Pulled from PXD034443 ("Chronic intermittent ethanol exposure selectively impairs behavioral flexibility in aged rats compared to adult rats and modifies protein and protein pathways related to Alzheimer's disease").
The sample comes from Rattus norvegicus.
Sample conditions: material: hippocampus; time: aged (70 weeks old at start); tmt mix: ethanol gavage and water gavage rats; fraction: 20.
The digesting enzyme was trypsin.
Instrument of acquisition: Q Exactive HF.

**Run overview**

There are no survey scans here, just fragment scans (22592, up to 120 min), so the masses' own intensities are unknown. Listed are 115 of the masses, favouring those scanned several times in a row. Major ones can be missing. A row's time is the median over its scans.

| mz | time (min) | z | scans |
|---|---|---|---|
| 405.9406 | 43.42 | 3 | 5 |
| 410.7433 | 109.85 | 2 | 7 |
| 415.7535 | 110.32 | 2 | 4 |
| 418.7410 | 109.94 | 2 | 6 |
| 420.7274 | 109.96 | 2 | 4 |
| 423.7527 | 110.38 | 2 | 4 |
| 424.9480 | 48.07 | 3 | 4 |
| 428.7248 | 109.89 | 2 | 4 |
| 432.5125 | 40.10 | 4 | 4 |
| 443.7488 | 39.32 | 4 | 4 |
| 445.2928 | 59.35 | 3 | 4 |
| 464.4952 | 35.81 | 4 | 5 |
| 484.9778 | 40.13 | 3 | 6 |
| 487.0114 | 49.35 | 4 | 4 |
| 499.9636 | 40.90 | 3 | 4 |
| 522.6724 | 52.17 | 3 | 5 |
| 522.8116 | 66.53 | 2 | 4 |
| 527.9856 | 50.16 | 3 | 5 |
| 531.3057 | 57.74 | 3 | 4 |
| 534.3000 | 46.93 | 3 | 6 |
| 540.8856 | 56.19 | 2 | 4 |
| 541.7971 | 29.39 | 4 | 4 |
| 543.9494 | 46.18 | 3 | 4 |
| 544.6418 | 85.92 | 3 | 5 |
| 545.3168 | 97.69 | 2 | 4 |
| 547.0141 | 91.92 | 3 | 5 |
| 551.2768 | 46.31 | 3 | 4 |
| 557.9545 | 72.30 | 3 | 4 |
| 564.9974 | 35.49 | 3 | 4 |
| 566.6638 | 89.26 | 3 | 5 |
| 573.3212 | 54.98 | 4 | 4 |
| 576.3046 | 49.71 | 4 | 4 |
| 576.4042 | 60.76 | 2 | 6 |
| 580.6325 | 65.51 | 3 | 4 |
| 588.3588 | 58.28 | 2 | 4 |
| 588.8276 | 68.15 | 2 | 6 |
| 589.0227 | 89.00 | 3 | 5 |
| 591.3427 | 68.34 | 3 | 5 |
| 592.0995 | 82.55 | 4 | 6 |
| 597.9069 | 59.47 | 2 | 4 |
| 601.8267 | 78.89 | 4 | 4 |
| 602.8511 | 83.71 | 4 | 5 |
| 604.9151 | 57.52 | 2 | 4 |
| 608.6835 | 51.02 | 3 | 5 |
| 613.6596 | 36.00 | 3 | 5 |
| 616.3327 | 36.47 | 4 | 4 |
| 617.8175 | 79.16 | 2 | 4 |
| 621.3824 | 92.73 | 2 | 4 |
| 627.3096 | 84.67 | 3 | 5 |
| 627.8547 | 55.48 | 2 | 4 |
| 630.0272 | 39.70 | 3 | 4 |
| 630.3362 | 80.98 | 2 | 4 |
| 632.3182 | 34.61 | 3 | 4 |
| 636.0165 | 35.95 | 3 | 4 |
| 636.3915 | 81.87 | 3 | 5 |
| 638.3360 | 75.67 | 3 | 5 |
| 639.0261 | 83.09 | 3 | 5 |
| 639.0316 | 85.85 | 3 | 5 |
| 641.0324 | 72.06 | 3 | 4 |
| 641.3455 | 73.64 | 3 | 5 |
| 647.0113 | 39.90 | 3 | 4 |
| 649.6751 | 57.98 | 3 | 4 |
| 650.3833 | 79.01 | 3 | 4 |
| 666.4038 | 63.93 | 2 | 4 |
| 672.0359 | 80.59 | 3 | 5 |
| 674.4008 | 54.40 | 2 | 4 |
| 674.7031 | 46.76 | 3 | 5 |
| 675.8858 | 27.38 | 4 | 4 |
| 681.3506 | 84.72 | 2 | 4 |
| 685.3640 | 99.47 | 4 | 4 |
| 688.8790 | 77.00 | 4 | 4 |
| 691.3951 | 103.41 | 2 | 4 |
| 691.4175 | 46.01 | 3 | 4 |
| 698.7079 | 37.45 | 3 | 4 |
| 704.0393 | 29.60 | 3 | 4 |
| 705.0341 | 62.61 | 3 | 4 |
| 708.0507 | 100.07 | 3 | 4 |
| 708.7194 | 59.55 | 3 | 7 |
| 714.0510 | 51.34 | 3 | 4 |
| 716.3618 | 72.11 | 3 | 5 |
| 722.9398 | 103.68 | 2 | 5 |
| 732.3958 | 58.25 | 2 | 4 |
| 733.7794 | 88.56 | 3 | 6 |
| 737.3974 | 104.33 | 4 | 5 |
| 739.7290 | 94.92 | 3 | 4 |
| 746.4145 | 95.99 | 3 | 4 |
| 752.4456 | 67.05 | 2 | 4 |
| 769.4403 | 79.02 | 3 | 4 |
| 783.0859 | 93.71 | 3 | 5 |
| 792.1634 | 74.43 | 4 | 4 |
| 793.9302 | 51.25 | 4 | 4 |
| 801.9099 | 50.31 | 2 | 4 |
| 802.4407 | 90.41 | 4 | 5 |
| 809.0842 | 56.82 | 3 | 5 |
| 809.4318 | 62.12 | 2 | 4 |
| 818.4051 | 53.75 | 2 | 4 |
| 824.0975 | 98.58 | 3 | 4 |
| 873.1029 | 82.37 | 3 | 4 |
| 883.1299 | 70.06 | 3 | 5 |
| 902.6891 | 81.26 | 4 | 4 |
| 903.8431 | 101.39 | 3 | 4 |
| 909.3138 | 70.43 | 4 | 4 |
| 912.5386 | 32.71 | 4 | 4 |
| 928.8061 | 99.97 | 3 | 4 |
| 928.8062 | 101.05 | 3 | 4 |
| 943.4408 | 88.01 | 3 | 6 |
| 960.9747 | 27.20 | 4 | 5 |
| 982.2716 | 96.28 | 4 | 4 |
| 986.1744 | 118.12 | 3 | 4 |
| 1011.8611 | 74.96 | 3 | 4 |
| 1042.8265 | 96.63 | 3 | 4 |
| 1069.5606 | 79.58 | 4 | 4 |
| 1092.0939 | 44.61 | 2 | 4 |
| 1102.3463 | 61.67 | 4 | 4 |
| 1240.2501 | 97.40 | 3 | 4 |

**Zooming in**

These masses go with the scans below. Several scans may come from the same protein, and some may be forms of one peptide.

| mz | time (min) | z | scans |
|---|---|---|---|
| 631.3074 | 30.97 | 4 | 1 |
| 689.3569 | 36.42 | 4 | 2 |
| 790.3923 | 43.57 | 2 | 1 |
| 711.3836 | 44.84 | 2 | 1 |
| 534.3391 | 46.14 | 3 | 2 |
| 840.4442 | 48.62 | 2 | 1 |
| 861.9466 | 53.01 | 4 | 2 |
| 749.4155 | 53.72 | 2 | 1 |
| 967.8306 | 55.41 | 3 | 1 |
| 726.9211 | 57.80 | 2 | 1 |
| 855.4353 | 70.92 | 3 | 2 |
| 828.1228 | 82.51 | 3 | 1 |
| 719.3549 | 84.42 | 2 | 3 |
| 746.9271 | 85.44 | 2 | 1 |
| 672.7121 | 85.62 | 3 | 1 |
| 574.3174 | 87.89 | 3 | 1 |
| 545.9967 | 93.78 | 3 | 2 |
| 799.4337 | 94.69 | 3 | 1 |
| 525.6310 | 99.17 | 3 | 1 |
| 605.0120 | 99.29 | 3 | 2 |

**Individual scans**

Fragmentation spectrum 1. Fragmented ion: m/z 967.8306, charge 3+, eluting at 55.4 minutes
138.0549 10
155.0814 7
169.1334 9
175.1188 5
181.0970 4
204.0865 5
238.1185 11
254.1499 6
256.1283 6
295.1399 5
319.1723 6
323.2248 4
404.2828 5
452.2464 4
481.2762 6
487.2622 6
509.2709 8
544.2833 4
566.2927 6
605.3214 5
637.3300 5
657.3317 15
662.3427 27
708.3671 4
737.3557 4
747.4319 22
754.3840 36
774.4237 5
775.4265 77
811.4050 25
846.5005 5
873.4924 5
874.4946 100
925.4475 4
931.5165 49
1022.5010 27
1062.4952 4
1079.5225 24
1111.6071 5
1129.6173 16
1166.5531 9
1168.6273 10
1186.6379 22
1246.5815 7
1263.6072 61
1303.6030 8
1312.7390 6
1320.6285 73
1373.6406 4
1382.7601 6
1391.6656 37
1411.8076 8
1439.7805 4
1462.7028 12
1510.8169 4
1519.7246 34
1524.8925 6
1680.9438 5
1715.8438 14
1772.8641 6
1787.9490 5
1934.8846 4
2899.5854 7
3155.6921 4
Labelled peaks:
mz,ion
175.1188,y_1 +R
319.1723,y_3 +GS
487.2622,y_5 +PA
544.2833,y_6 +G
657.3317,y_7 +P(+15.99)
754.3840,y_8 +P
811.4050,y_9 +G
925.4475,y_10 +N
1022.5010,y_11 +P
1079.5225,y_12 +G
1166.5531,y_13 +S
1263.6072,y_14 +P
1320.6285,y_15 +G
1391.6656,y_16 +A
1462.7028,y_17 +A
1519.7246,y_18 +G
1715.8438,y_20 +PV
1772.8641,y_21 +G
605.3214,b_3 +(+304.21)-GEN
662.3427,b_4 +G
775.4265,b_5 +I
874.4946,b_6 +V
931.5165,b_7 +G
1129.6173,b_9 +PT
1186.6379,b_10 +G
1382.7601,b_12 +PV
1439.7805,b_13 +G
1510.8169,b_14 +A
737.3557,y_8-NH3
1062.4952,y_12-NH3
1246.5815,y_14-NH3
1303.6030,y_15-NH3
1111.6071,b_9-H2O
1168.6273,b_10-H2O
747.4319,a_5
846.5005,a_6
155.0814,internal GP
238.1185,internal GPT-H2O
254.1499,internal VGP
256.1283,internal GPT
509.2709,internal PTGPVG
Hits:
- (+304.21)-GENGIVGPTGPVGAAGPSGPNGPP(+15.99)GPAGSR 0.90
Protein: Collagen alpha-2(I) chain (Col1a2, P02466)

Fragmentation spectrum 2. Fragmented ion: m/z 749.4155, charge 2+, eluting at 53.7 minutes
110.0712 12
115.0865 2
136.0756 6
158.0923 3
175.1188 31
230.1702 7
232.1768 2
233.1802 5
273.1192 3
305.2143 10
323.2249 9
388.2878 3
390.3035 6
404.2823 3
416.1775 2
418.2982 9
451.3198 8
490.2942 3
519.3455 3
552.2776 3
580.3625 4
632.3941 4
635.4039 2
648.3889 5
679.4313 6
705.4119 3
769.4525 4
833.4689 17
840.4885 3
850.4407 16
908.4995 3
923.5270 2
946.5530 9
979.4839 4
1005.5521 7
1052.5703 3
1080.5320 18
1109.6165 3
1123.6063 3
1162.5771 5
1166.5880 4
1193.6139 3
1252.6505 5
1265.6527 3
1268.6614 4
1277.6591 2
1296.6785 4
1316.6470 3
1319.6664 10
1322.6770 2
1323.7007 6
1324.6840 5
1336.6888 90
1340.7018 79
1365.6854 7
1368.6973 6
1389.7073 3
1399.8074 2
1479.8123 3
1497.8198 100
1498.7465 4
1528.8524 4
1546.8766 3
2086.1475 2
Labelled peaks:
mz,ion
175.1188,y_1 +R
552.2776,y_4 +YVD
850.4407,y_7 +GQI
979.4839,y_8 +E
1080.5320,y_9 +T
418.2982,b_1 +(+304.21)-I
519.3455,b_2 +T
648.3889,b_3 +E
705.4119,b_4 +G
833.4689,b_5 +Q
946.5530,b_6 +I
1109.6165,b_7 +Y
1323.7007,b_9 +VD
158.0923,y_1-NH3
273.1192,y_2-NH3
390.3035,a_1
1497.8198,p
416.1775,internal TEGQ
136.0756,imm Y
305.2143,intact tag
Hits:
- (+304.21)-ITEGQIYVDR 0.99
Protein: V-type proton ATPase subunit B, brain isoform (Atp6v1b2, P62815)

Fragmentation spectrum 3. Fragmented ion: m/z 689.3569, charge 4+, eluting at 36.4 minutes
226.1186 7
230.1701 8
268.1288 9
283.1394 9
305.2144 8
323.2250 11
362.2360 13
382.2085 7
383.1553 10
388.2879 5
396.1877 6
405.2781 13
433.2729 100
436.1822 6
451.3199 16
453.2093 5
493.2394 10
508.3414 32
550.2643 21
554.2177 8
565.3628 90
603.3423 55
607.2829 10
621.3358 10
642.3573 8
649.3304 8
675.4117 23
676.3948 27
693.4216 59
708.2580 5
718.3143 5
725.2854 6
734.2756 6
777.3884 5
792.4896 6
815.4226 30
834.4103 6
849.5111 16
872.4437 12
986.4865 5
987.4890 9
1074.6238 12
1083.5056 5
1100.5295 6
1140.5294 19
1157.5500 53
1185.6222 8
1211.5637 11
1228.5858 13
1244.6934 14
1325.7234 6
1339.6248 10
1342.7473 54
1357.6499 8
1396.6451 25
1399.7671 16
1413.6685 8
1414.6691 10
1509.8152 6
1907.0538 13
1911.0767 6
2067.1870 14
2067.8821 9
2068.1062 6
Labelled peaks:
mz,ion
451.3199,y_1 +K(+304.21)
508.3414,y_2 +G
565.3628,y_3 +G
693.4216,y_4 +Q
792.4896,y_5 +V
849.5111,y_6 +G
1074.6238,y_8 +PQ
1244.6934,y_10 +P(+15.99)G
362.2360,b_1 +(+304.21)-G
433.2729,b_2 +A
603.3423,b_4 +P(+15.99)G
815.4226,b_6 +PD
872.4437,b_7 +G
986.4865,b_8 +N
1100.5295,b_9 +N
1157.5500,b_10 +G
1228.5858,b_11 +A
1413.6685,b_13 +QG
675.4117,y_4-H2O
676.3948,y_4-NH3
1083.5056,b_9-NH3
1140.5294,b_10-NH3
1211.5637,b_11-NH3
1339.6248,b_12-NH3
1396.6451,b_13-NH3
405.2781,a_2
226.1186,internal PQ
268.1288,internal P(+15.99)GP
283.1394,internal QGP
382.2085,internal PQGV
383.1553,internal P(+15.99)GPD
396.1877,internal QGPP(+15.99)
453.2093,internal P(+15.99)GPQG
493.2394,internal PP(+15.99)GPQ
550.2643,internal PP(+15.99)GPQG
554.2177,internal P(+15.99)GPDGN
305.2144,intact tag
1414.6691,b_13 isotope
Hits:
- (+304.21)-GAP(+15.99)GPDGNNGAQGPP(+15.99)GPQGVQGGK(+304.21) 0.70
Protein: Collagen alpha-2(I) chain (Col1a2, P02466), if the peptide is right

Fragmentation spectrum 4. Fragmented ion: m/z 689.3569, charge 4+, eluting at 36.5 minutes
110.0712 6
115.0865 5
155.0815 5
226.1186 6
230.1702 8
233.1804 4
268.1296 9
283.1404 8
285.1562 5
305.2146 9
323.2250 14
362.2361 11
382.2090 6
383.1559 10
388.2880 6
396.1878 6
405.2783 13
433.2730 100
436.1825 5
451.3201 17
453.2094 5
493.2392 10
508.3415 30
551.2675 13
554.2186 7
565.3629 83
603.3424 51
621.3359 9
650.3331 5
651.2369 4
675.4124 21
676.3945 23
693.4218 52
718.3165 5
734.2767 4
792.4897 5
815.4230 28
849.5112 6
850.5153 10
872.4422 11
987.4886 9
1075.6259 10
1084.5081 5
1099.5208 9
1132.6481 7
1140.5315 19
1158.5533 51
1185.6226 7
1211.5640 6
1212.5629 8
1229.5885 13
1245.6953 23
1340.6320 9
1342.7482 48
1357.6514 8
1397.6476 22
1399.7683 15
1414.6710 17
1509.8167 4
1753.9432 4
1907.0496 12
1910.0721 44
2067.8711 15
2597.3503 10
Labelled peaks:
mz,ion
451.3201,y_1 +K(+304.21)
508.3415,y_2 +G
565.3629,y_3 +G
693.4218,y_4 +Q
792.4897,y_5 +V
849.5112,y_6 +G
362.2361,b_1 +(+304.21)-G
433.2730,b_2 +A
603.3424,b_4 +P(+15.99)G
815.4230,b_6 +PD
872.4422,b_7 +G
675.4124,y_4-H2O
676.3945,y_4-NH3
1140.5315,b_10-NH3
1211.5640,b_11-NH3
405.2783,a_2
155.0815,internal GP
226.1186,internal PQ
268.1296,internal P(+15.99)GP
283.1404,internal QGP
285.1562,internal QGV
382.2090,internal PQGV
383.1559,internal P(+15.99)GPD
396.1878,internal QGPP(+15.99)
453.2094,internal P(+15.99)GPQG
493.2392,internal PP(+15.99)GPQ
554.2186,internal P(+15.99)GPDGN
305.2146,intact tag
1212.5629,b_11-NH3 isotope
Hits:
- (+304.21)-GAP(+15.99)GPDGNNGAQGPP(+15.99)GPQGVQGGK(+304.21) 0.35
Protein: Collagen alpha-2(I) chain (Col1a2, P02466), if the peptide is right

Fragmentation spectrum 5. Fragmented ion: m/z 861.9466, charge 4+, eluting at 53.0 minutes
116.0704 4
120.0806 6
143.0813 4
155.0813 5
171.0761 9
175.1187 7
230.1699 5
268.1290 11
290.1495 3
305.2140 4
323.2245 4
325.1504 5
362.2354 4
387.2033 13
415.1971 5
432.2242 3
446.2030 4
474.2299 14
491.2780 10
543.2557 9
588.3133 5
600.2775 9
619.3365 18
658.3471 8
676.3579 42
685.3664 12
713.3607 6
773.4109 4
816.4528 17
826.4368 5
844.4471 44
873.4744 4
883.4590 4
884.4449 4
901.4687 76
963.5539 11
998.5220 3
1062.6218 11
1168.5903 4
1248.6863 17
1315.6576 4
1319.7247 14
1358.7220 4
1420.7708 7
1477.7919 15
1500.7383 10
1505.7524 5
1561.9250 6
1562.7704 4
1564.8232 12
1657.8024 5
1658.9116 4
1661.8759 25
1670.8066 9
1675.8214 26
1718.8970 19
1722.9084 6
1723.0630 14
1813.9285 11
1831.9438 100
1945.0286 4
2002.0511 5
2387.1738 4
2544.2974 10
Labelled peaks:
mz,ion
175.1187,y_1 +R
474.2299,y_4 +P(+15.99)GE
963.5539,y_6 +GK(+304.21)
1062.6218,y_7 +V
1248.6863,y_9 +GE
1319.7247,y_10 +A
1420.7708,y_11 +T
1477.7919,y_12 +G
1564.8232,y_13 +S
1661.8759,y_14 +P
1718.8970,y_15 +G
1831.9438,y_16 +P(+15.99)
1945.0286,y_17 +L
2002.0511,y_18 +G
2544.2974,y_23
362.2354,b_1 +(+304.21)-G
491.2780,b_2 +E
619.3365,b_3 +Q
676.3579,b_4 +G
773.4109,b_5 +P
844.4471,b_6 +A
901.4687,b_7 +G
998.5220,b_8 +P
1168.5903,b_10 +P(+15.99)G
1315.6576,b_11 +F
1500.7383,b_13 +QG
1813.9285,y_16-H2O
658.3471,b_4-H2O
826.4368,b_6-H2O
883.4590,b_7-H2O
884.4449,b_7-NH3
816.4528,a_6
873.4744,a_7
143.0813,internal P(+15.99)G-CO
155.0813,internal GP
171.0761,internal P(+15.99)G
268.1290,internal GPP(+15.99)
325.1504,internal GPP(+15.99)G
415.1971,internal PP(+15.99)GF
446.2030,internal P(+15.99)GFQ
543.2557,internal PP(+15.99)GFQ
600.2775,internal PP(+15.99)GFQG
120.0806,imm F
305.2140,intact tag
Hits:
- (+304.21)-GEQGPAGPP(+15.99)GFQGLP(+15.99)GPSGTAGEVGK(+304.21)P(+15.99)GER 0.75
Protein: Collagen alpha-2(I) chain (Col1a2, P02466), if the peptide is right

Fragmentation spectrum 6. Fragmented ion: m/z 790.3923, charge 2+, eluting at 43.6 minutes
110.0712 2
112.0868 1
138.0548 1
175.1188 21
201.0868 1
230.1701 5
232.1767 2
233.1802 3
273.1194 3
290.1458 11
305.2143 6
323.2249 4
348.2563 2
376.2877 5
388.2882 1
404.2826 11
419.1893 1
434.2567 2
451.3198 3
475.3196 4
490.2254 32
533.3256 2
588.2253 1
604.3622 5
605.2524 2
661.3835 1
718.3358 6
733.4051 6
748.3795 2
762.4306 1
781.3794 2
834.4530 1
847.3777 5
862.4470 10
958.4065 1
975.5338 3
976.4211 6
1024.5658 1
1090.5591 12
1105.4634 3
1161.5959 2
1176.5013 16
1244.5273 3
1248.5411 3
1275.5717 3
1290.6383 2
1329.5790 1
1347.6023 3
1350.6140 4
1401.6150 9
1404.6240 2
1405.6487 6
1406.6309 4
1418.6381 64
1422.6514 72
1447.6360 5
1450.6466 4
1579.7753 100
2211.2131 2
Labelled peaks:
mz,ion
175.1188,y_1 +R
290.1458,y_2 +D
419.1893,y_3 +E
490.2254,y_4 +A
605.2524,y_5 +D
718.3358,y_6 +L
847.3777,y_7 +E
976.4211,y_8 +E
1105.4634,y_9 +E
1176.5013,y_10 +A
404.2826,b_1 +(+304.21)-V
475.3196,b_2 +A
604.3622,b_3 +E
733.4051,b_4 +E
862.4470,b_5 +E
975.5338,b_6 +L
1090.5591,b_7 +D
1161.5959,b_8 +A
1290.6383,b_9 +E
273.1194,y_2-NH3
588.2253,y_5-NH3
958.4065,y_8-H2O
376.2877,a_1
834.4530,a_5
781.3794,p-H2O++
1579.7753,p
112.0868,imm R-NH3
305.2143,intact tag
Hits:
- (+304.21)-VAEEELDAEDR 0.99
Protein: Sodium-dependent neutral amino acid transporter SLC6A17 (Slc6a17, P31662)

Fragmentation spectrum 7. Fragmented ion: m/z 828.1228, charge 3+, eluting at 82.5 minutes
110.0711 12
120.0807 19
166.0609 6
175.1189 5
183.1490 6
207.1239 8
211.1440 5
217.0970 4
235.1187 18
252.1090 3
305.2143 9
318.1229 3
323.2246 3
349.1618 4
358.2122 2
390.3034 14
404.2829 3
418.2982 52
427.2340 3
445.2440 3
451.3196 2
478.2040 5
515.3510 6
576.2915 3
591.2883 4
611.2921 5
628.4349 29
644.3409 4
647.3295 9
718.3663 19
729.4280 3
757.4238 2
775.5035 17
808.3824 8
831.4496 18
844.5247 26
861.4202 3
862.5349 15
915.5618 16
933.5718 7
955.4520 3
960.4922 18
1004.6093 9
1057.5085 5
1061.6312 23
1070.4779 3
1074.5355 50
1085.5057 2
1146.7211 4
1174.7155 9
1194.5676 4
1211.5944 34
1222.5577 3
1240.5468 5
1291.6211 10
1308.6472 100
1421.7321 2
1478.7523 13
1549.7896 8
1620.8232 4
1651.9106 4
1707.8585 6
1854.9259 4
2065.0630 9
Labelled peaks:
mz,ion
175.1189,y_1 +R
576.2915,y_4 +QIC(+57.02)
647.3295,y_5 +A
718.3663,y_6 +A
831.4496,y_7 +I
960.4922,y_8 +E
1074.5355,y_9 +N
1211.5944,y_10 +H
1308.6472,y_11 +P
1421.7321,y_12 +L
1478.7523,y_13 +G
1549.7896,y_14 +A
1620.8232,y_15 +A
1707.8585,y_16 +S
1854.9259,y_17 +F
2065.0630,y_19 +PI
418.2982,b_1 +(+304.21)-I
515.3510,b_2 +P
628.4349,b_3 +I
775.5035,b_4 +F
862.5349,b_5 +S
933.5718,b_6 +A
1004.6093,b_7 +A
1061.6312,b_8 +G
1174.7155,b_9 +L
1651.9106,b_13
318.1229,y_2-NH3
1057.5085,y_9-NH3
1194.5676,y_10-NH3
1291.6211,y_11-NH3
844.5247,b_5-H2O
915.5618,b_6-H2O
390.3034,a_1
1146.7211,a_9
183.1490,internal PI-CO
207.1239,internal PH-CO
211.1440,internal PI
235.1187,internal PH
252.1090,internal HN
349.1618,internal PHN
358.2122,internal PIF
445.2440,internal PIFS
478.2040,internal PHNE
591.2883,internal PHNEI
110.0711,imm H
120.0807,imm F
305.2143,intact tag
Hits:
- (+304.21)-IPIFSAAGLPHNEIAAQIC(+57.02)R 0.99
Protein: V-type proton ATPase subunit B, brain isoform (Atp6v1b2, P62815)

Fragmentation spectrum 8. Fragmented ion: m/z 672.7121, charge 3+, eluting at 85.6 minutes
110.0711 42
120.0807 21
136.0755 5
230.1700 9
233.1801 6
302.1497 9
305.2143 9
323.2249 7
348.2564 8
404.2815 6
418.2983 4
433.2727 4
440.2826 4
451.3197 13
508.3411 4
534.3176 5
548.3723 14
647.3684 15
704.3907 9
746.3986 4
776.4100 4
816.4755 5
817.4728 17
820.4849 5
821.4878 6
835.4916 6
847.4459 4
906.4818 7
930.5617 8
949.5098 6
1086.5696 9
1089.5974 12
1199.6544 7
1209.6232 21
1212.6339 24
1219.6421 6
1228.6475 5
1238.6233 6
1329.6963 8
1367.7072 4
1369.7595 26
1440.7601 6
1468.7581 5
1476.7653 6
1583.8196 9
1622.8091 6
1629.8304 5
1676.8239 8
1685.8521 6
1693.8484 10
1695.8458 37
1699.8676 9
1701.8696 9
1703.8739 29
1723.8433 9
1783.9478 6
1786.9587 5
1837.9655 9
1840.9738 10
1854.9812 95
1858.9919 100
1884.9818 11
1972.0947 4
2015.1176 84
Labelled peaks: none made
Hits: not identified

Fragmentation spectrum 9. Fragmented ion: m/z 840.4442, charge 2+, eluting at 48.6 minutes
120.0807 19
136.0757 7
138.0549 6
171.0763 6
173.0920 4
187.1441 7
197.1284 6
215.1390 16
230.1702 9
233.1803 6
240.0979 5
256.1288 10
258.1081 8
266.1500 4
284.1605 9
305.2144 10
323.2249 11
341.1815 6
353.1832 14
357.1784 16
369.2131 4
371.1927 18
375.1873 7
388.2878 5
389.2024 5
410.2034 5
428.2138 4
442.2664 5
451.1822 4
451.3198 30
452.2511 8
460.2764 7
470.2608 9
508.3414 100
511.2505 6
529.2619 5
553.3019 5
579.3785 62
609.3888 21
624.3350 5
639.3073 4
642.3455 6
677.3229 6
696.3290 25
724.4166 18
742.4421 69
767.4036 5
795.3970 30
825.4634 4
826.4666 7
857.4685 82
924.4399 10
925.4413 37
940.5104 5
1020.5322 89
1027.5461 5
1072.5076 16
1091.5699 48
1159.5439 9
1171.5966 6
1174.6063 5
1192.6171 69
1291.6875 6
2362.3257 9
Labelled peaks:
mz,ion
451.3198,y_1 +K(+304.21)
508.3414,y_2 +G
579.3785,y_3 +A
742.4421,y_4 +Y
857.4685,y_5 +D
1020.5322,y_6 +Y
1091.5699,y_7 +A
1192.6171,y_8 +T
1291.6875,y_9 +V
215.1390,b_2 +LT
389.2024,b_4 +SS
1174.6063,y_8-H2O
197.1284,b_2-H2O
284.1605,b_3-H2O
371.1927,b_4-H2O
470.2608,b_5-H2O
642.3455,b_7-H2O
187.1441,a_2
173.0920,internal TA
375.1873,internal TSSV
451.1822,internal TAYD
136.0757,imm Y
305.2144,intact tag
Hits:
- LTSSVTAYDYAGK(+304.21) 0.99
Protein: Cytochrome c oxidase subunit 7A2-like, mitochondrial (Cox7a2l_predicted, A6H9M3)

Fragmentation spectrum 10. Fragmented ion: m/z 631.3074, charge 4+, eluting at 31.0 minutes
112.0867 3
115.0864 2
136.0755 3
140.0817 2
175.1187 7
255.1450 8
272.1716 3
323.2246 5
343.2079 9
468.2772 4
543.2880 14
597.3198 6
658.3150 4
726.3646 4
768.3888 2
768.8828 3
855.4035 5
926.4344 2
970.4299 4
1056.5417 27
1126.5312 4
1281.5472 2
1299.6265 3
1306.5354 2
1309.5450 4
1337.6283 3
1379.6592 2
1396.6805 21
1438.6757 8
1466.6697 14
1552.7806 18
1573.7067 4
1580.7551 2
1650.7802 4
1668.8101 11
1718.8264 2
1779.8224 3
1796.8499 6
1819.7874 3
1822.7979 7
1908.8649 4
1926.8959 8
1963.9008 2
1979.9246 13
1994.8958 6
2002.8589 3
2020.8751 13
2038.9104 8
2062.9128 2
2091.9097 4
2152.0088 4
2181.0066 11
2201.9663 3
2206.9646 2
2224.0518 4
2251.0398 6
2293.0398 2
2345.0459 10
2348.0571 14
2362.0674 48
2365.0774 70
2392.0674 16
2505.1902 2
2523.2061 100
Labelled peaks:
mz,ion
175.1187,y_1 +R
272.1716,y_2 +P
343.2079,y_3 +A
543.2880,y_5 +AE
658.3150,y_6 +D
1056.5417,y_9 +IRE
1299.6265,y_11 +NE
1396.6805,y_12 +P
1552.7806,y_13 +R
1796.8499,y_15 +ED
468.2772,b_1 +(+304.21)-Y
597.3198,b_2 +E
726.3646,b_3 +E
855.4035,b_4 +E
970.4299,b_5 +D
1126.5312,b_6 +R
1337.6283,b_8 +PN
1466.6697,b_9 +E
1979.9246,b_13
2251.0398,b_16 +AEA
255.1450,y_2-NH3
926.4344,y_8-NH3
1379.6592,y_12-NH3
1650.7802,y_14-NH3
1779.8224,y_15-NH3
1908.8649,y_16-NH3
1718.8264,b_11-NH3
1438.6757,a_9
112.0867,imm R-NH3
136.0755,imm Y
Hits:
- (+304.21)-YEEEDRPNEIREDAEAPR 0.99
Protein: CXADR-like membrane protein (Clmp, Q8K1G0)

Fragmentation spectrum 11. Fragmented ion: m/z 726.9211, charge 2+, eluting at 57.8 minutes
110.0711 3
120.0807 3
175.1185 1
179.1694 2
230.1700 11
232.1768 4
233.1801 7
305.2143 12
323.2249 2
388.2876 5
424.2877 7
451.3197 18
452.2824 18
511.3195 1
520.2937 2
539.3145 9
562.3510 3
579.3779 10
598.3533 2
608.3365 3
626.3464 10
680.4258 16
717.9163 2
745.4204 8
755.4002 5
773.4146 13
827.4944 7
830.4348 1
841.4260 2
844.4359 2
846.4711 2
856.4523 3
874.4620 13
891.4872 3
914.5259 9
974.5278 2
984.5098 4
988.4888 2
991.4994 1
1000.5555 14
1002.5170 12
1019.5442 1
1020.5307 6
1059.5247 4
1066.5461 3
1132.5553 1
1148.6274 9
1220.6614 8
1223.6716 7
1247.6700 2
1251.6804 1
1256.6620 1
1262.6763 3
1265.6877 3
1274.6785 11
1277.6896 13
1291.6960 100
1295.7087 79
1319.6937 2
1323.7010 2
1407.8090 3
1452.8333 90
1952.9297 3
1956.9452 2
Labelled peaks:
mz,ion
451.3197,y_1 +K(+304.21)
579.3779,y_2 +Q
680.4258,y_3 +T
827.4944,y_4 +F
914.5259,y_5 +S
452.2824,b_1 +(+304.21)-F
539.3145,b_2 +S
626.3464,b_3 +S
773.4146,b_4 +F
874.4620,b_5 +T
1002.5170,b_6 +Q
562.3510,y_2-NH3
608.3365,b_3-H2O
755.4002,b_4-H2O
856.4523,b_5-H2O
984.5098,b_6-H2O
424.2877,a_1
511.3195,a_2
598.3533,a_3
745.4204,a_4
846.4711,a_5
974.5278,a_6
717.9163,p-H2O++
1452.8333,p
120.0807,imm F
305.2143,intact tag
Hits:
- (+304.21)-FSSFTQK(+304.21) 0.99
Protein: Cytochrome c oxidase subunit 7A2-like, mitochondrial (Cox7a2l_predicted, A6H9M3)

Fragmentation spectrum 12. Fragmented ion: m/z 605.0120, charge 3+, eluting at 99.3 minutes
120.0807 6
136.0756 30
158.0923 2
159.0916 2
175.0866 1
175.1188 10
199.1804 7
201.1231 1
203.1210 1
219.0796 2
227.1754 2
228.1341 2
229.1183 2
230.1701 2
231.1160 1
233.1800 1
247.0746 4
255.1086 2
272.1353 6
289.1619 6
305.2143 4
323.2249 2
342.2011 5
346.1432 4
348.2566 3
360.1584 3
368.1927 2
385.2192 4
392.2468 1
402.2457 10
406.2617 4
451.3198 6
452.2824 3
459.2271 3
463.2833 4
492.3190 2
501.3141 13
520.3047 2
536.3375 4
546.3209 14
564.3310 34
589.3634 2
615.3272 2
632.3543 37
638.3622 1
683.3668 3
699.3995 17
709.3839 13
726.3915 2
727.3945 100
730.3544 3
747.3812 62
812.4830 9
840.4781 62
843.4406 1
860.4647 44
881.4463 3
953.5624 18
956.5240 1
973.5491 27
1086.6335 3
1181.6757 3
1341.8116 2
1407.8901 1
Labelled peaks:
mz,ion
175.1188,y_1 +R
289.1619,y_2 +N
402.2457,y_3 +L
501.3141,y_4 +V
632.3543,y_5 +M
747.3812,y_6 +D
860.4647,y_7 +I
973.5491,y_8 +L
1086.6335,y_9 +I
406.2617,b_1 +(+304.21)-T
463.2833,b_2 +G
564.3310,b_3 +T
727.3945,b_4 +Y
840.4781,b_5 +I
953.5624,b_6 +L
1181.6757,b_8 +ID
158.0923,y_1-NH3
272.1353,y_2-NH3
385.2192,y_3-NH3
615.3272,y_5-NH3
730.3544,y_6-NH3
843.4406,y_7-NH3
956.5240,y_8-NH3
546.3209,b_3-H2O
709.3839,b_4-H2O
536.3375,a_3
699.3995,a_4
812.4830,a_5
199.1804,internal IL-CO
201.1231,internal ID-CO
203.1210,internal MV-CO
219.0796,internal DM-CO
227.1754,internal IL
228.1341,internal LN
229.1183,internal ID
231.1160,internal MV
247.0746,internal DM
342.2011,internal LID
346.1432,internal DMV
360.1584,internal IDM
459.2271,internal IDMV
136.0756,imm Y
305.2143,intact tag
Hits:
- (+304.21)-TGTYILIDMVLNR 0.99
Protein: Receptor-type tyrosine-protein phosphatase-like N (Ptprn, Q63259)

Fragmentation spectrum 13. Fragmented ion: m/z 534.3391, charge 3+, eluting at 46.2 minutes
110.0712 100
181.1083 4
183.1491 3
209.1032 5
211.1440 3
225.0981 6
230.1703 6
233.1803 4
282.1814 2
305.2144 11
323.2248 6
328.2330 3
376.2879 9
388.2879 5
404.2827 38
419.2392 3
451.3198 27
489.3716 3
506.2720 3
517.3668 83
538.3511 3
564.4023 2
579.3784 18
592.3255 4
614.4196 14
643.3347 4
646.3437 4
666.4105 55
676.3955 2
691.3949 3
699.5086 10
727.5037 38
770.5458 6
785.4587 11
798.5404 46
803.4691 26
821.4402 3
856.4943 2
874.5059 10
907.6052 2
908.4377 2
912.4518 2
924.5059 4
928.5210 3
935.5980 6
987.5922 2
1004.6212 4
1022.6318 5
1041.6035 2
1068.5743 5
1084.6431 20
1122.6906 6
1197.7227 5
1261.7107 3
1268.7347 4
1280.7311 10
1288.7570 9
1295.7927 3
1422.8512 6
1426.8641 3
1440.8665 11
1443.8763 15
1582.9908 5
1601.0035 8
Labelled peaks:
mz,ion
451.3198,y_1 +K(+304.21)
579.3784,y_2 +Q
666.4105,y_3 +S
803.4691,y_4 +H
874.5059,y_5 +A
987.5922,y_6 +L
1084.6431,y_7 +P
1197.7227,y_8 +L
404.2827,b_1 +(+304.21)-V
517.3668,b_2 +L
614.4196,b_3 +P
727.5037,b_4 +L
798.5404,b_5 +A
935.5980,b_6 +H
1022.6318,b_7 +S
785.4587,y_4-H2O
856.4943,y_5-H2O
1004.6212,b_7-H2O
376.2879,a_1
489.3716,a_2
699.5086,a_4
770.5458,a_5
907.6052,a_6
1601.0035,p
181.1083,internal AH-CO
183.1491,internal LP-CO
209.1032,internal AH
211.1440,internal LP
225.0981,internal HS
282.1814,internal PLA
419.2392,internal PLAH
506.2720,internal PLAHS
110.0712,imm H
305.2144,intact tag
Hits:
- (+304.21)-VLPLAHSQK(+304.21) 0.99
Protein: Multiple inositol polyphosphate phosphatase 1 (Minpp1, O35217)

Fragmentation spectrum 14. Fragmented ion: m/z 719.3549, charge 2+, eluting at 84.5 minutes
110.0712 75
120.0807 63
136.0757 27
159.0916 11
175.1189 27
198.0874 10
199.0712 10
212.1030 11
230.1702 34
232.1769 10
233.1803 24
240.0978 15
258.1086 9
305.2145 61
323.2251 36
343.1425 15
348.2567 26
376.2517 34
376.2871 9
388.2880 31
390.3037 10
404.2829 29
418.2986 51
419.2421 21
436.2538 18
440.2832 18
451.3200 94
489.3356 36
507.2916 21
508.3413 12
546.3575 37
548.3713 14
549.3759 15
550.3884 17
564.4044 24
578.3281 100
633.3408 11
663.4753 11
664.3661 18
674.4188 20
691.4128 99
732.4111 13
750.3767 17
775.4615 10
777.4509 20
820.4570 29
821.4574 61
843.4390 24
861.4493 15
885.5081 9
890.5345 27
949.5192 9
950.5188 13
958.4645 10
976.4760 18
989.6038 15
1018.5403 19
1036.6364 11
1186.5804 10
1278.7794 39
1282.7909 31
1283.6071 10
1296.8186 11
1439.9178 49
Labelled peaks: none made
Hits: none found

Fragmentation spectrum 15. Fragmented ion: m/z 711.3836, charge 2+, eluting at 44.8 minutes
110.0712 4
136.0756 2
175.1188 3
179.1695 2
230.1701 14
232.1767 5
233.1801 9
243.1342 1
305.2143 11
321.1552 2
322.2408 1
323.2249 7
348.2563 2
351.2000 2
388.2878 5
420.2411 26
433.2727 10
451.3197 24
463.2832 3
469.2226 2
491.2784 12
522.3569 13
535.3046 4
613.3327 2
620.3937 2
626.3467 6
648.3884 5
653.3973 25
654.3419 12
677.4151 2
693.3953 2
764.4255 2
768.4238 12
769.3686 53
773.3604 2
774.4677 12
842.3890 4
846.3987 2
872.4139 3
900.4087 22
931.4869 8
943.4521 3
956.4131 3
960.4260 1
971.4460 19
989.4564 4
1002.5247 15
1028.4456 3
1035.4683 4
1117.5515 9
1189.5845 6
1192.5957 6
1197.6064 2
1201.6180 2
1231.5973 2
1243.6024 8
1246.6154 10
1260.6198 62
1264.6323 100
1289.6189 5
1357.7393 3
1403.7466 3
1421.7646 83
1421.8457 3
Labelled peaks:
mz,ion
451.3197,y_1 +K(+304.21)
522.3569,y_2 +A
653.3973,y_3 +M
768.4238,y_4 +D
931.4869,y_5 +Y
1002.5247,y_6 +A
420.2411,b_1 +(+304.21)-D
491.2784,b_2 +A
654.3419,b_3 +Y
769.3686,b_4 +D
900.4087,b_5 +M
971.4460,b_6 +A
463.2832,a_2
626.3467,a_3
872.4139,a_5
943.4521,a_6
1421.7646,p
136.0756,imm Y
305.2143,intact tag
Hits:
- (+304.21)-DAYDMAK(+304.21) 0.99
Protein: [Pyruvate dehydrogenase (acetyl-transferring)] kinase isozyme 2, mitochondrial (Pdk2, Q64536)

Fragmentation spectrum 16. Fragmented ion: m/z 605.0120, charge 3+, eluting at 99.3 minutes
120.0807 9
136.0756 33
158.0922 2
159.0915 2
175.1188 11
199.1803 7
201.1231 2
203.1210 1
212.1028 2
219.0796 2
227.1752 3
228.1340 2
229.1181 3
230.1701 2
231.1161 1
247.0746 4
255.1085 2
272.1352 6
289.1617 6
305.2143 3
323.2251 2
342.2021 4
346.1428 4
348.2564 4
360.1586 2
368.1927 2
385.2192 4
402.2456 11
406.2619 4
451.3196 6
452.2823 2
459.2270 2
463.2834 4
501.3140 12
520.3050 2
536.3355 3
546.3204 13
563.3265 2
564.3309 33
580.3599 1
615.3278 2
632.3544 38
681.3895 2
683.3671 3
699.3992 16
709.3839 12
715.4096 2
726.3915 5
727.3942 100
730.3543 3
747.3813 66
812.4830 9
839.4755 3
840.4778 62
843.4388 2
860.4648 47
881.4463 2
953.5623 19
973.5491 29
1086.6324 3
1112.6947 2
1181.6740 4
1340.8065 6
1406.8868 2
The same precursor as scan 12 and at about the same time. Recurring here: scan 12's y_2, y_3, y_4, y_5, y_6, y_7, y_8 and y_9.
Labelled peaks:
mz,ion
175.1188,y_1 +R
289.1617,y_2 +N
402.2456,y_3 +L
501.3140,y_4 +V
632.3544,y_5 +M
747.3813,y_6 +D
860.4648,y_7 +I
973.5491,y_8 +L
1086.6324,y_9 +I
406.2619,b_1 +(+304.21)-T
463.2834,b_2 +G
564.3309,b_3 +T
727.3942,b_4 +Y
840.4778,b_5 +I
953.5623,b_6 +L
1181.6740,b_8 +ID
158.0922,y_1-NH3
272.1352,y_2-NH3
385.2192,y_3-NH3
615.3278,y_5-NH3
730.3543,y_6-NH3
843.4388,y_7-NH3
546.3204,b_3-H2O
709.3839,b_4-H2O
536.3355,a_3
699.3992,a_4
812.4830,a_5
199.1803,internal IL-CO
201.1231,internal ID-CO
203.1210,internal MV-CO
219.0796,internal DM-CO
227.1752,internal IL
228.1340,internal LN
229.1181,internal ID
231.1161,internal MV
247.0746,internal DM
342.2021,internal LID
346.1428,internal DMV
360.1586,internal IDM
459.2270,internal IDMV
136.0756,imm Y
305.2143,intact tag
Hits:
- (+304.21)-TGTYILIDMVLNR 0.99
Protein: Receptor-type tyrosine-protein phosphatase-like N (Ptprn, Q63259)

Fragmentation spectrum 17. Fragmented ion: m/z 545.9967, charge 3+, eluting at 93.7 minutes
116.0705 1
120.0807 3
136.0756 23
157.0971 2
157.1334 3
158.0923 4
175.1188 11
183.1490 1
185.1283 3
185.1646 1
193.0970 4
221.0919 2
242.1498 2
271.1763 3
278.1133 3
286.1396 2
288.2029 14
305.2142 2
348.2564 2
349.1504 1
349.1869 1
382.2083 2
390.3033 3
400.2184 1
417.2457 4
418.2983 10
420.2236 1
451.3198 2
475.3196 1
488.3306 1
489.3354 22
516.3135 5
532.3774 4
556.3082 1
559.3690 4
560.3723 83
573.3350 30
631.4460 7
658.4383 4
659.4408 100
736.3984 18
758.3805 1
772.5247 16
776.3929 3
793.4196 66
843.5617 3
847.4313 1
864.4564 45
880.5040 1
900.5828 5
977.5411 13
Labelled peaks:
mz,ion
175.1188,y_1 +R
288.2029,y_2 +L
417.2457,y_3 +E
516.3135,y_4 +V
573.3350,y_5 +G
736.3984,y_6 +Y
793.4196,y_7 +G
864.4564,y_8 +A
977.5411,y_9 +L
418.2983,b_1 +(+304.21)-L
489.3354,b_2 +A
560.3723,b_3 +A
659.4408,b_4 +V
772.5247,b_5 +L
843.5617,b_6 +A
900.5828,b_7 +G
158.0923,y_1-NH3
271.1763,y_2-NH3
400.2184,y_3-NH3
556.3082,y_5-NH3
776.3929,y_7-NH3
847.4313,y_8-NH3
390.3033,a_1
532.3774,a_3
631.4460,a_4
157.0971,internal GV
157.1334,internal LA-CO
185.1283,internal LA
193.0970,internal GY-CO
221.0919,internal GY
242.1498,internal AAV
278.1133,internal GYG
286.1396,internal GVE
349.1504,internal AGYG
136.0756,imm Y
305.2142,intact tag
Hits:
- (+304.21)-LAAVLAGYGVELR 0.99
Protein: Receptor-type tyrosine-protein phosphatase-like N (Ptprn, Q63259)

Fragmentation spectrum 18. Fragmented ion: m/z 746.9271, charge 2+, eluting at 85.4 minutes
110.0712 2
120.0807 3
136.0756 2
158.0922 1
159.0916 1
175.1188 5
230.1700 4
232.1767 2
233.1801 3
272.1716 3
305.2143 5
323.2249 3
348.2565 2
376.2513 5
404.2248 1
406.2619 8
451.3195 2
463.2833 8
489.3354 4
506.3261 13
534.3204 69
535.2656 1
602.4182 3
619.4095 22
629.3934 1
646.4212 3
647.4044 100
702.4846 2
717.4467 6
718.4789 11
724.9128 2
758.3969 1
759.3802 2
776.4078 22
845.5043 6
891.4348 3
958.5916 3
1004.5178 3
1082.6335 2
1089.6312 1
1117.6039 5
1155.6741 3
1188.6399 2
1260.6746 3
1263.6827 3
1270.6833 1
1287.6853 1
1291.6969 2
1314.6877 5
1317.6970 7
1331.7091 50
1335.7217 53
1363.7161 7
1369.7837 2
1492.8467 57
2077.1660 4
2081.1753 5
Labelled peaks:
mz,ion
175.1188,y_1 +R
404.2248,y_4 +GTA
535.2656,y_5 +M
776.4078,y_7 +QL
891.4348,y_8 +D
1004.5178,y_9 +L
1117.6039,y_10 +L
376.2513,b_1 +(+304.21)-A
489.3354,b_2 +L
602.4182,b_3 +L
717.4467,b_4 +D
845.5043,b_5 +Q
958.5916,b_6 +L
1089.6312,b_7 +M
158.0922,y_1-NH3
758.3969,y_7-H2O
759.3802,y_7-NH3
348.2565,a_1
1492.8467,p
305.2143,intact tag
Hits:
- (+304.21)-ALLDQLMGTAR 0.90
Protein: LUC7-like (Luc7l1, G3V9R0)

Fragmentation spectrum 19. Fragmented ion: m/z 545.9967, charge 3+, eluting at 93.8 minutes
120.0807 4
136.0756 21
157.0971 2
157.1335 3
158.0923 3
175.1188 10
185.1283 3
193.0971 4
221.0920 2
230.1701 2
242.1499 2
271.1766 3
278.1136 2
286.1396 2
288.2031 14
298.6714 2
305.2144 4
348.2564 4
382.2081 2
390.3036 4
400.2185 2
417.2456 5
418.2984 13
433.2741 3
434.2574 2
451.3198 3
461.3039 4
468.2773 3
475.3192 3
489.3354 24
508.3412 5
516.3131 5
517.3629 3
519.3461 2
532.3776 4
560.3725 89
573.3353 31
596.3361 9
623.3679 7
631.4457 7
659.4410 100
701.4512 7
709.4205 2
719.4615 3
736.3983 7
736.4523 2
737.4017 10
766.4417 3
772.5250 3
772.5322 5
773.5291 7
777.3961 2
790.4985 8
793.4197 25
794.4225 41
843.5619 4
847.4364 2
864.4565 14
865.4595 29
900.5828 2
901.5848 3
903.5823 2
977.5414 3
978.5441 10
The same precursor as scan 17 and at about the same time. Recurring here: scan 17's y_2, y_3, y_4, y_5, y_6, y_7, y_8 and y_9.
Labelled peaks:
mz,ion
175.1188,y_1 +R
288.2031,y_2 +L
417.2456,y_3 +E
516.3131,y_4 +V
573.3353,y_5 +G
736.3983,y_6 +Y
793.4197,y_7 +G
864.4565,y_8 +A
977.5414,y_9 +L
418.2984,b_1 +(+304.21)-L
489.3354,b_2 +A
560.3725,b_3 +A
659.4410,b_4 +V
772.5250,b_5 +L
843.5619,b_6 +A
900.5828,b_7 +G
158.0923,y_1-NH3
271.1766,y_2-NH3
400.2185,y_3-NH3
847.4364,y_8-NH3
390.3036,a_1
532.3776,a_3
631.4457,a_4
157.0971,internal GV
157.1335,internal LA-CO
185.1283,internal LA
193.0971,internal GY-CO
221.0920,internal GY
242.1499,internal AAV
278.1136,internal GYG
286.1396,internal GVE
136.0756,imm Y
305.2144,intact tag
Hits:
- (+304.21)-LAAVLAGYGVELR 0.99
Protein: Receptor-type tyrosine-protein phosphatase-like N (Ptprn, Q63259)

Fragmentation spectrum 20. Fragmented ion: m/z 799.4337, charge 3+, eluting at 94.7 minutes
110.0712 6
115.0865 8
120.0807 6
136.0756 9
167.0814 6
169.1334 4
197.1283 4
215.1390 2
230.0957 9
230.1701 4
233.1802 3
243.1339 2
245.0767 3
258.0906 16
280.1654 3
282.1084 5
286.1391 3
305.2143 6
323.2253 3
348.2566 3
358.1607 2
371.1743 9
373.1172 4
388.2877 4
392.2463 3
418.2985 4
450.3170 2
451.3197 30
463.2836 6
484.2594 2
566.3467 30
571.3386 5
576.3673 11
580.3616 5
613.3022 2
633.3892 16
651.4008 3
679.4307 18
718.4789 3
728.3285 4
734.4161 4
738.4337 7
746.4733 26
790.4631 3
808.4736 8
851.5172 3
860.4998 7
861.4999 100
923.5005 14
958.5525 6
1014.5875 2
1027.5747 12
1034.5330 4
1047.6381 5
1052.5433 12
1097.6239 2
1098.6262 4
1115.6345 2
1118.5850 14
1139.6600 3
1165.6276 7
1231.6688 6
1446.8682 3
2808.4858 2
Labelled peaks:
mz,ion
451.3197,y_1 +K(+304.21)
566.3467,y_2 +D
679.4307,y_3 +L
808.4736,y_4 +E
923.5005,y_5 +D
1052.5433,y_6 +E
1165.6276,y_7 +L
392.2463,b_1 +(+304.21)-S
463.2836,b_2 +A
576.3673,b_3 +L
633.3892,b_4 +G
746.4733,b_5 +L
861.4999,b_6 +D
958.5525,b_7 +P
1118.5850,b_8 +C(+57.02)
1231.6688,b_9 +L
790.4631,y_4-H2O
1034.5330,y_6-H2O
718.4789,a_5
215.1390,internal LE-CO
230.0957,internal PC(+57.02)-CO
243.1339,internal LE
245.0767,internal ED
258.0906,internal PC(+57.02)
286.1391,internal GLD
358.1607,internal LED
371.1743,internal PC(+57.02)L
373.1172,internal DPC(+57.02)
484.2594,internal PC(+57.02)LL
613.3022,internal PC(+57.02)LLE
728.3285,internal PC(+57.02)LLED
305.2143,intact tag
Hits:
- (+304.21)-SALGLDPC(+57.02)LLEDELDK(+304.21) 0.99
Protein: Sodium-dependent neutral amino acid transporter SLC6A17 (Slc6a17, P31662)

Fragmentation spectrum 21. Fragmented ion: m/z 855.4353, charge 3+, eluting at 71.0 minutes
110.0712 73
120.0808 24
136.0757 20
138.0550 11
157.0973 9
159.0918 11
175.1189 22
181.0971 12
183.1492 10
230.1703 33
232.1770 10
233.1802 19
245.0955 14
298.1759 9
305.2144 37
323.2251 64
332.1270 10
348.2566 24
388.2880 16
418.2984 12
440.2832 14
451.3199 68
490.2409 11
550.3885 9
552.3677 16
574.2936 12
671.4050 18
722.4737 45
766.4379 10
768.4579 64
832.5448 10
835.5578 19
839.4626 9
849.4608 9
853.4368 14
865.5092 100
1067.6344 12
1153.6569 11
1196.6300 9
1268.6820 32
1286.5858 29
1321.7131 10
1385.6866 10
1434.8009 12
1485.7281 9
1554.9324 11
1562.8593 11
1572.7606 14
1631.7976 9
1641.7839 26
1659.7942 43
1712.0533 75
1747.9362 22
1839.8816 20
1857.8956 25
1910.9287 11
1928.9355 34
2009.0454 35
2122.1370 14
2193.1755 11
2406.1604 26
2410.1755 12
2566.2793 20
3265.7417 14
Labelled peaks: none made
Hits: no reliable match

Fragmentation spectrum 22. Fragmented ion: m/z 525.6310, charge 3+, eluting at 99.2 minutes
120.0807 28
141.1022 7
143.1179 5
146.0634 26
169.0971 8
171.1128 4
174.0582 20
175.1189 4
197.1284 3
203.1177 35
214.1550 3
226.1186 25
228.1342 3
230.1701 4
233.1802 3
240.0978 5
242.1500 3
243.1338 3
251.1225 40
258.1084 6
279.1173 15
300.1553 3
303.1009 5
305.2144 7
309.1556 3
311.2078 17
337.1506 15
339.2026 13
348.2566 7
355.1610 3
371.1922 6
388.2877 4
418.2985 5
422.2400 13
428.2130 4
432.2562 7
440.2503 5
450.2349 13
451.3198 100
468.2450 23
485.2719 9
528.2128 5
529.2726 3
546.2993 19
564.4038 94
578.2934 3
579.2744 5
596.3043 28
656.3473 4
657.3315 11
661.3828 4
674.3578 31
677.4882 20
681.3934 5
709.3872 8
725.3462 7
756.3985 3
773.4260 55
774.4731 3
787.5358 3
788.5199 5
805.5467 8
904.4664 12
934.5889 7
Labelled peaks:
mz,ion
451.3198,y_1 +K(+304.21)
564.4038,y_2 +L
677.4882,y_3 +I
805.5467,y_4 +Q
934.5889,y_5 +E
174.0582,b_1 +(+42.01)-M
303.1009,b_2 +E
528.2128,b_5 +PAG
787.5358,y_4-H2O
788.5199,y_4-NH3
146.0634,a_1
226.1186,internal PAG
242.1500,internal AGL
300.1553,internal GLE
339.2026,internal PAGL
355.1610,internal EPAG
371.1922,internal LEQ
428.2130,internal GLEQ
468.2450,internal PAGLE
596.3043,internal PAGLEQ
305.2144,intact tag
Hits:
- (+42.01)-MEPAGLEQILK(+304.21) 0.99
Protein: Importin 4 (Predicted), isoform CRA_b (Ipo4, A6KH24)

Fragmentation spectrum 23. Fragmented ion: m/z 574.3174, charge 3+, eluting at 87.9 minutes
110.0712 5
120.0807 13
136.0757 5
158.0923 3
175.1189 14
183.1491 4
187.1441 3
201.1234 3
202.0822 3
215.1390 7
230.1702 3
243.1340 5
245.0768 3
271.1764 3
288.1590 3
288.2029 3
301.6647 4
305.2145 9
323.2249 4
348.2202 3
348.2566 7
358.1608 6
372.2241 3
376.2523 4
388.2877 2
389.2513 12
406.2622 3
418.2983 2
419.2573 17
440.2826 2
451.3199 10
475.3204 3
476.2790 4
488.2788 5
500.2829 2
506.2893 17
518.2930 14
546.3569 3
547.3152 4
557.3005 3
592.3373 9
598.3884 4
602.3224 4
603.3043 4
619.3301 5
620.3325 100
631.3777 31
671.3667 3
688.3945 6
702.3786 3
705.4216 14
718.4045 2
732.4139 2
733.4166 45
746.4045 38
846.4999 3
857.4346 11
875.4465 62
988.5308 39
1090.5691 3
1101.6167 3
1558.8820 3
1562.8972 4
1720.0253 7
Labelled peaks:
mz,ion
175.1189,y_1 +R
288.2029,y_2 +L
389.2513,y_3 +T
518.2930,y_4 +E
631.3777,y_5 +L
746.4045,y_6 +D
875.4465,y_7 +E
988.5308,y_8 +L
1101.6167,y_9 +I
419.2573,b_1 +(+304.21)-N
506.2893,b_2 +S
620.3325,b_3 +N
733.4166,b_4 +I
846.4999,b_5 +L
1090.5691,b_7 +ED
158.0923,y_1-NH3
271.1764,y_2-NH3
372.2241,y_3-NH3
500.2829,y_4-H2O
857.4346,y_7-H2O
488.2788,b_2-H2O
602.3224,b_3-H2O
603.3043,b_3-NH3
592.3373,a_3
705.4216,a_4
187.1441,internal TL-CO
202.0822,internal SN
215.1390,internal TL
243.1340,internal LE
245.0768,internal ED
358.1608,internal LED
305.2145,intact tag
Hits:
- (+304.21)-NSNILEDLETLR 0.99
Protein: Coatomer subunit delta (Arcn1, Q66H80)

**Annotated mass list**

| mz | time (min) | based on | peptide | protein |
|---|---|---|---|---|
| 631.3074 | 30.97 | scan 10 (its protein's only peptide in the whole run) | (+304.21)-YEEEDRPNEIREDAEAPR | Clmp (rests on one peptide) |
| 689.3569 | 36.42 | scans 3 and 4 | (+304.21)-GAP(+15.99)GPDGNNGAQGPP(+15.99)GPQGVQGGK(+304.21) (uncertain) | Col1a2, if the peptide is right |
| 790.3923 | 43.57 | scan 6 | (+304.21)-VAEEELDAEDR | Slc6a17 |
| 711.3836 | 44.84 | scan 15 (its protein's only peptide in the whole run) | (+304.21)-DAYDMAK(+304.21) | Pdk2 (rests on one peptide) |
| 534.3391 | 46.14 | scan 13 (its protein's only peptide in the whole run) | (+304.21)-VLPLAHSQK(+304.21) | Minpp1 (rests on one peptide) |
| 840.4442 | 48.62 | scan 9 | LTSSVTAYDYAGK(+304.21) | Cytochrome c oxidase subunit 7A2-like, mitochondrial (A6H9M3) |
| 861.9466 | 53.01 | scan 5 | (+304.21)-GEQGPAGPP(+15.99)GFQGLP(+15.99)GPSGTAGEVGK(+304.21)P(+15.99)GER (uncertain) | Col1a2, if the peptide is right |
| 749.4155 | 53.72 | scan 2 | (+304.21)-ITEGQIYVDR | Atp6v1b2 |
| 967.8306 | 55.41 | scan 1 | (+304.21)-GENGIVGPTGPVGAAGPSGPNGPP(+15.99)GPAGSR | Col1a2 |
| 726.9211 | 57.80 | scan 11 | (+304.21)-FSSFTQK(+304.21) | Cytochrome c oxidase subunit 7A2-like, mitochondrial (A6H9M3) |
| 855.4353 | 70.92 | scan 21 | unassigned | - |
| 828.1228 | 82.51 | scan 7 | (+304.21)-IPIFSAAGLPHNEIAAQIC(+57.02)R | Atp6v1b2 |
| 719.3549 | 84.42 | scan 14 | unassigned | - |
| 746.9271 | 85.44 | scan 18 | (+304.21)-ALLDQLMGTAR | Luc7l1 |
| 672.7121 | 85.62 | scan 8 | unassigned | - |
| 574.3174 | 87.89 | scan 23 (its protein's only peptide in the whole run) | (+304.21)-NSNILEDLETLR | Arcn1 (rests on one peptide) |
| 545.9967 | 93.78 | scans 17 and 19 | (+304.21)-LAAVLAGYGVELR | Ptprn |
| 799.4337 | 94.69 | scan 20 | (+304.21)-SALGLDPC(+57.02)LLEDELDK(+304.21) | Slc6a17 |
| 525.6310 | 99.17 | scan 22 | (+42.01)-MEPAGLEQILK(+304.21) | Ipo4 |
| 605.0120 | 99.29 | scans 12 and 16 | (+304.21)-TGTYILIDMVLNR | Ptprn |

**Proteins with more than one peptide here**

- Scans 2 and 7: 2 peptides of V-type proton ATPase subunit B, brain isoform (Atp6v1b2, P62815). These scans cover residues 189-208 and 372-381 of its 511 residues.
- Scans 6 and 20: 2 peptides of Sodium-dependent neutral amino acid transporter SLC6A17 (Slc6a17, P31662). These scans cover residues 50-60 and 418-433 of its 727 residues.
- Scans 9 and 11: 2 peptides of Cytochrome c oxidase subunit 7A2-like, mitochondrial (Cox7a2l_predicted, A6H9M3). These scans cover residues 5-11 and 90-102 of its 159 residues.
- Scans 12, 16, 17 and 19: 2 peptides of Receptor-type tyrosine-protein phosphatase-like N (Ptprn, Q63259). These scans cover residues 341-353 and 920-932 of its 983 residues.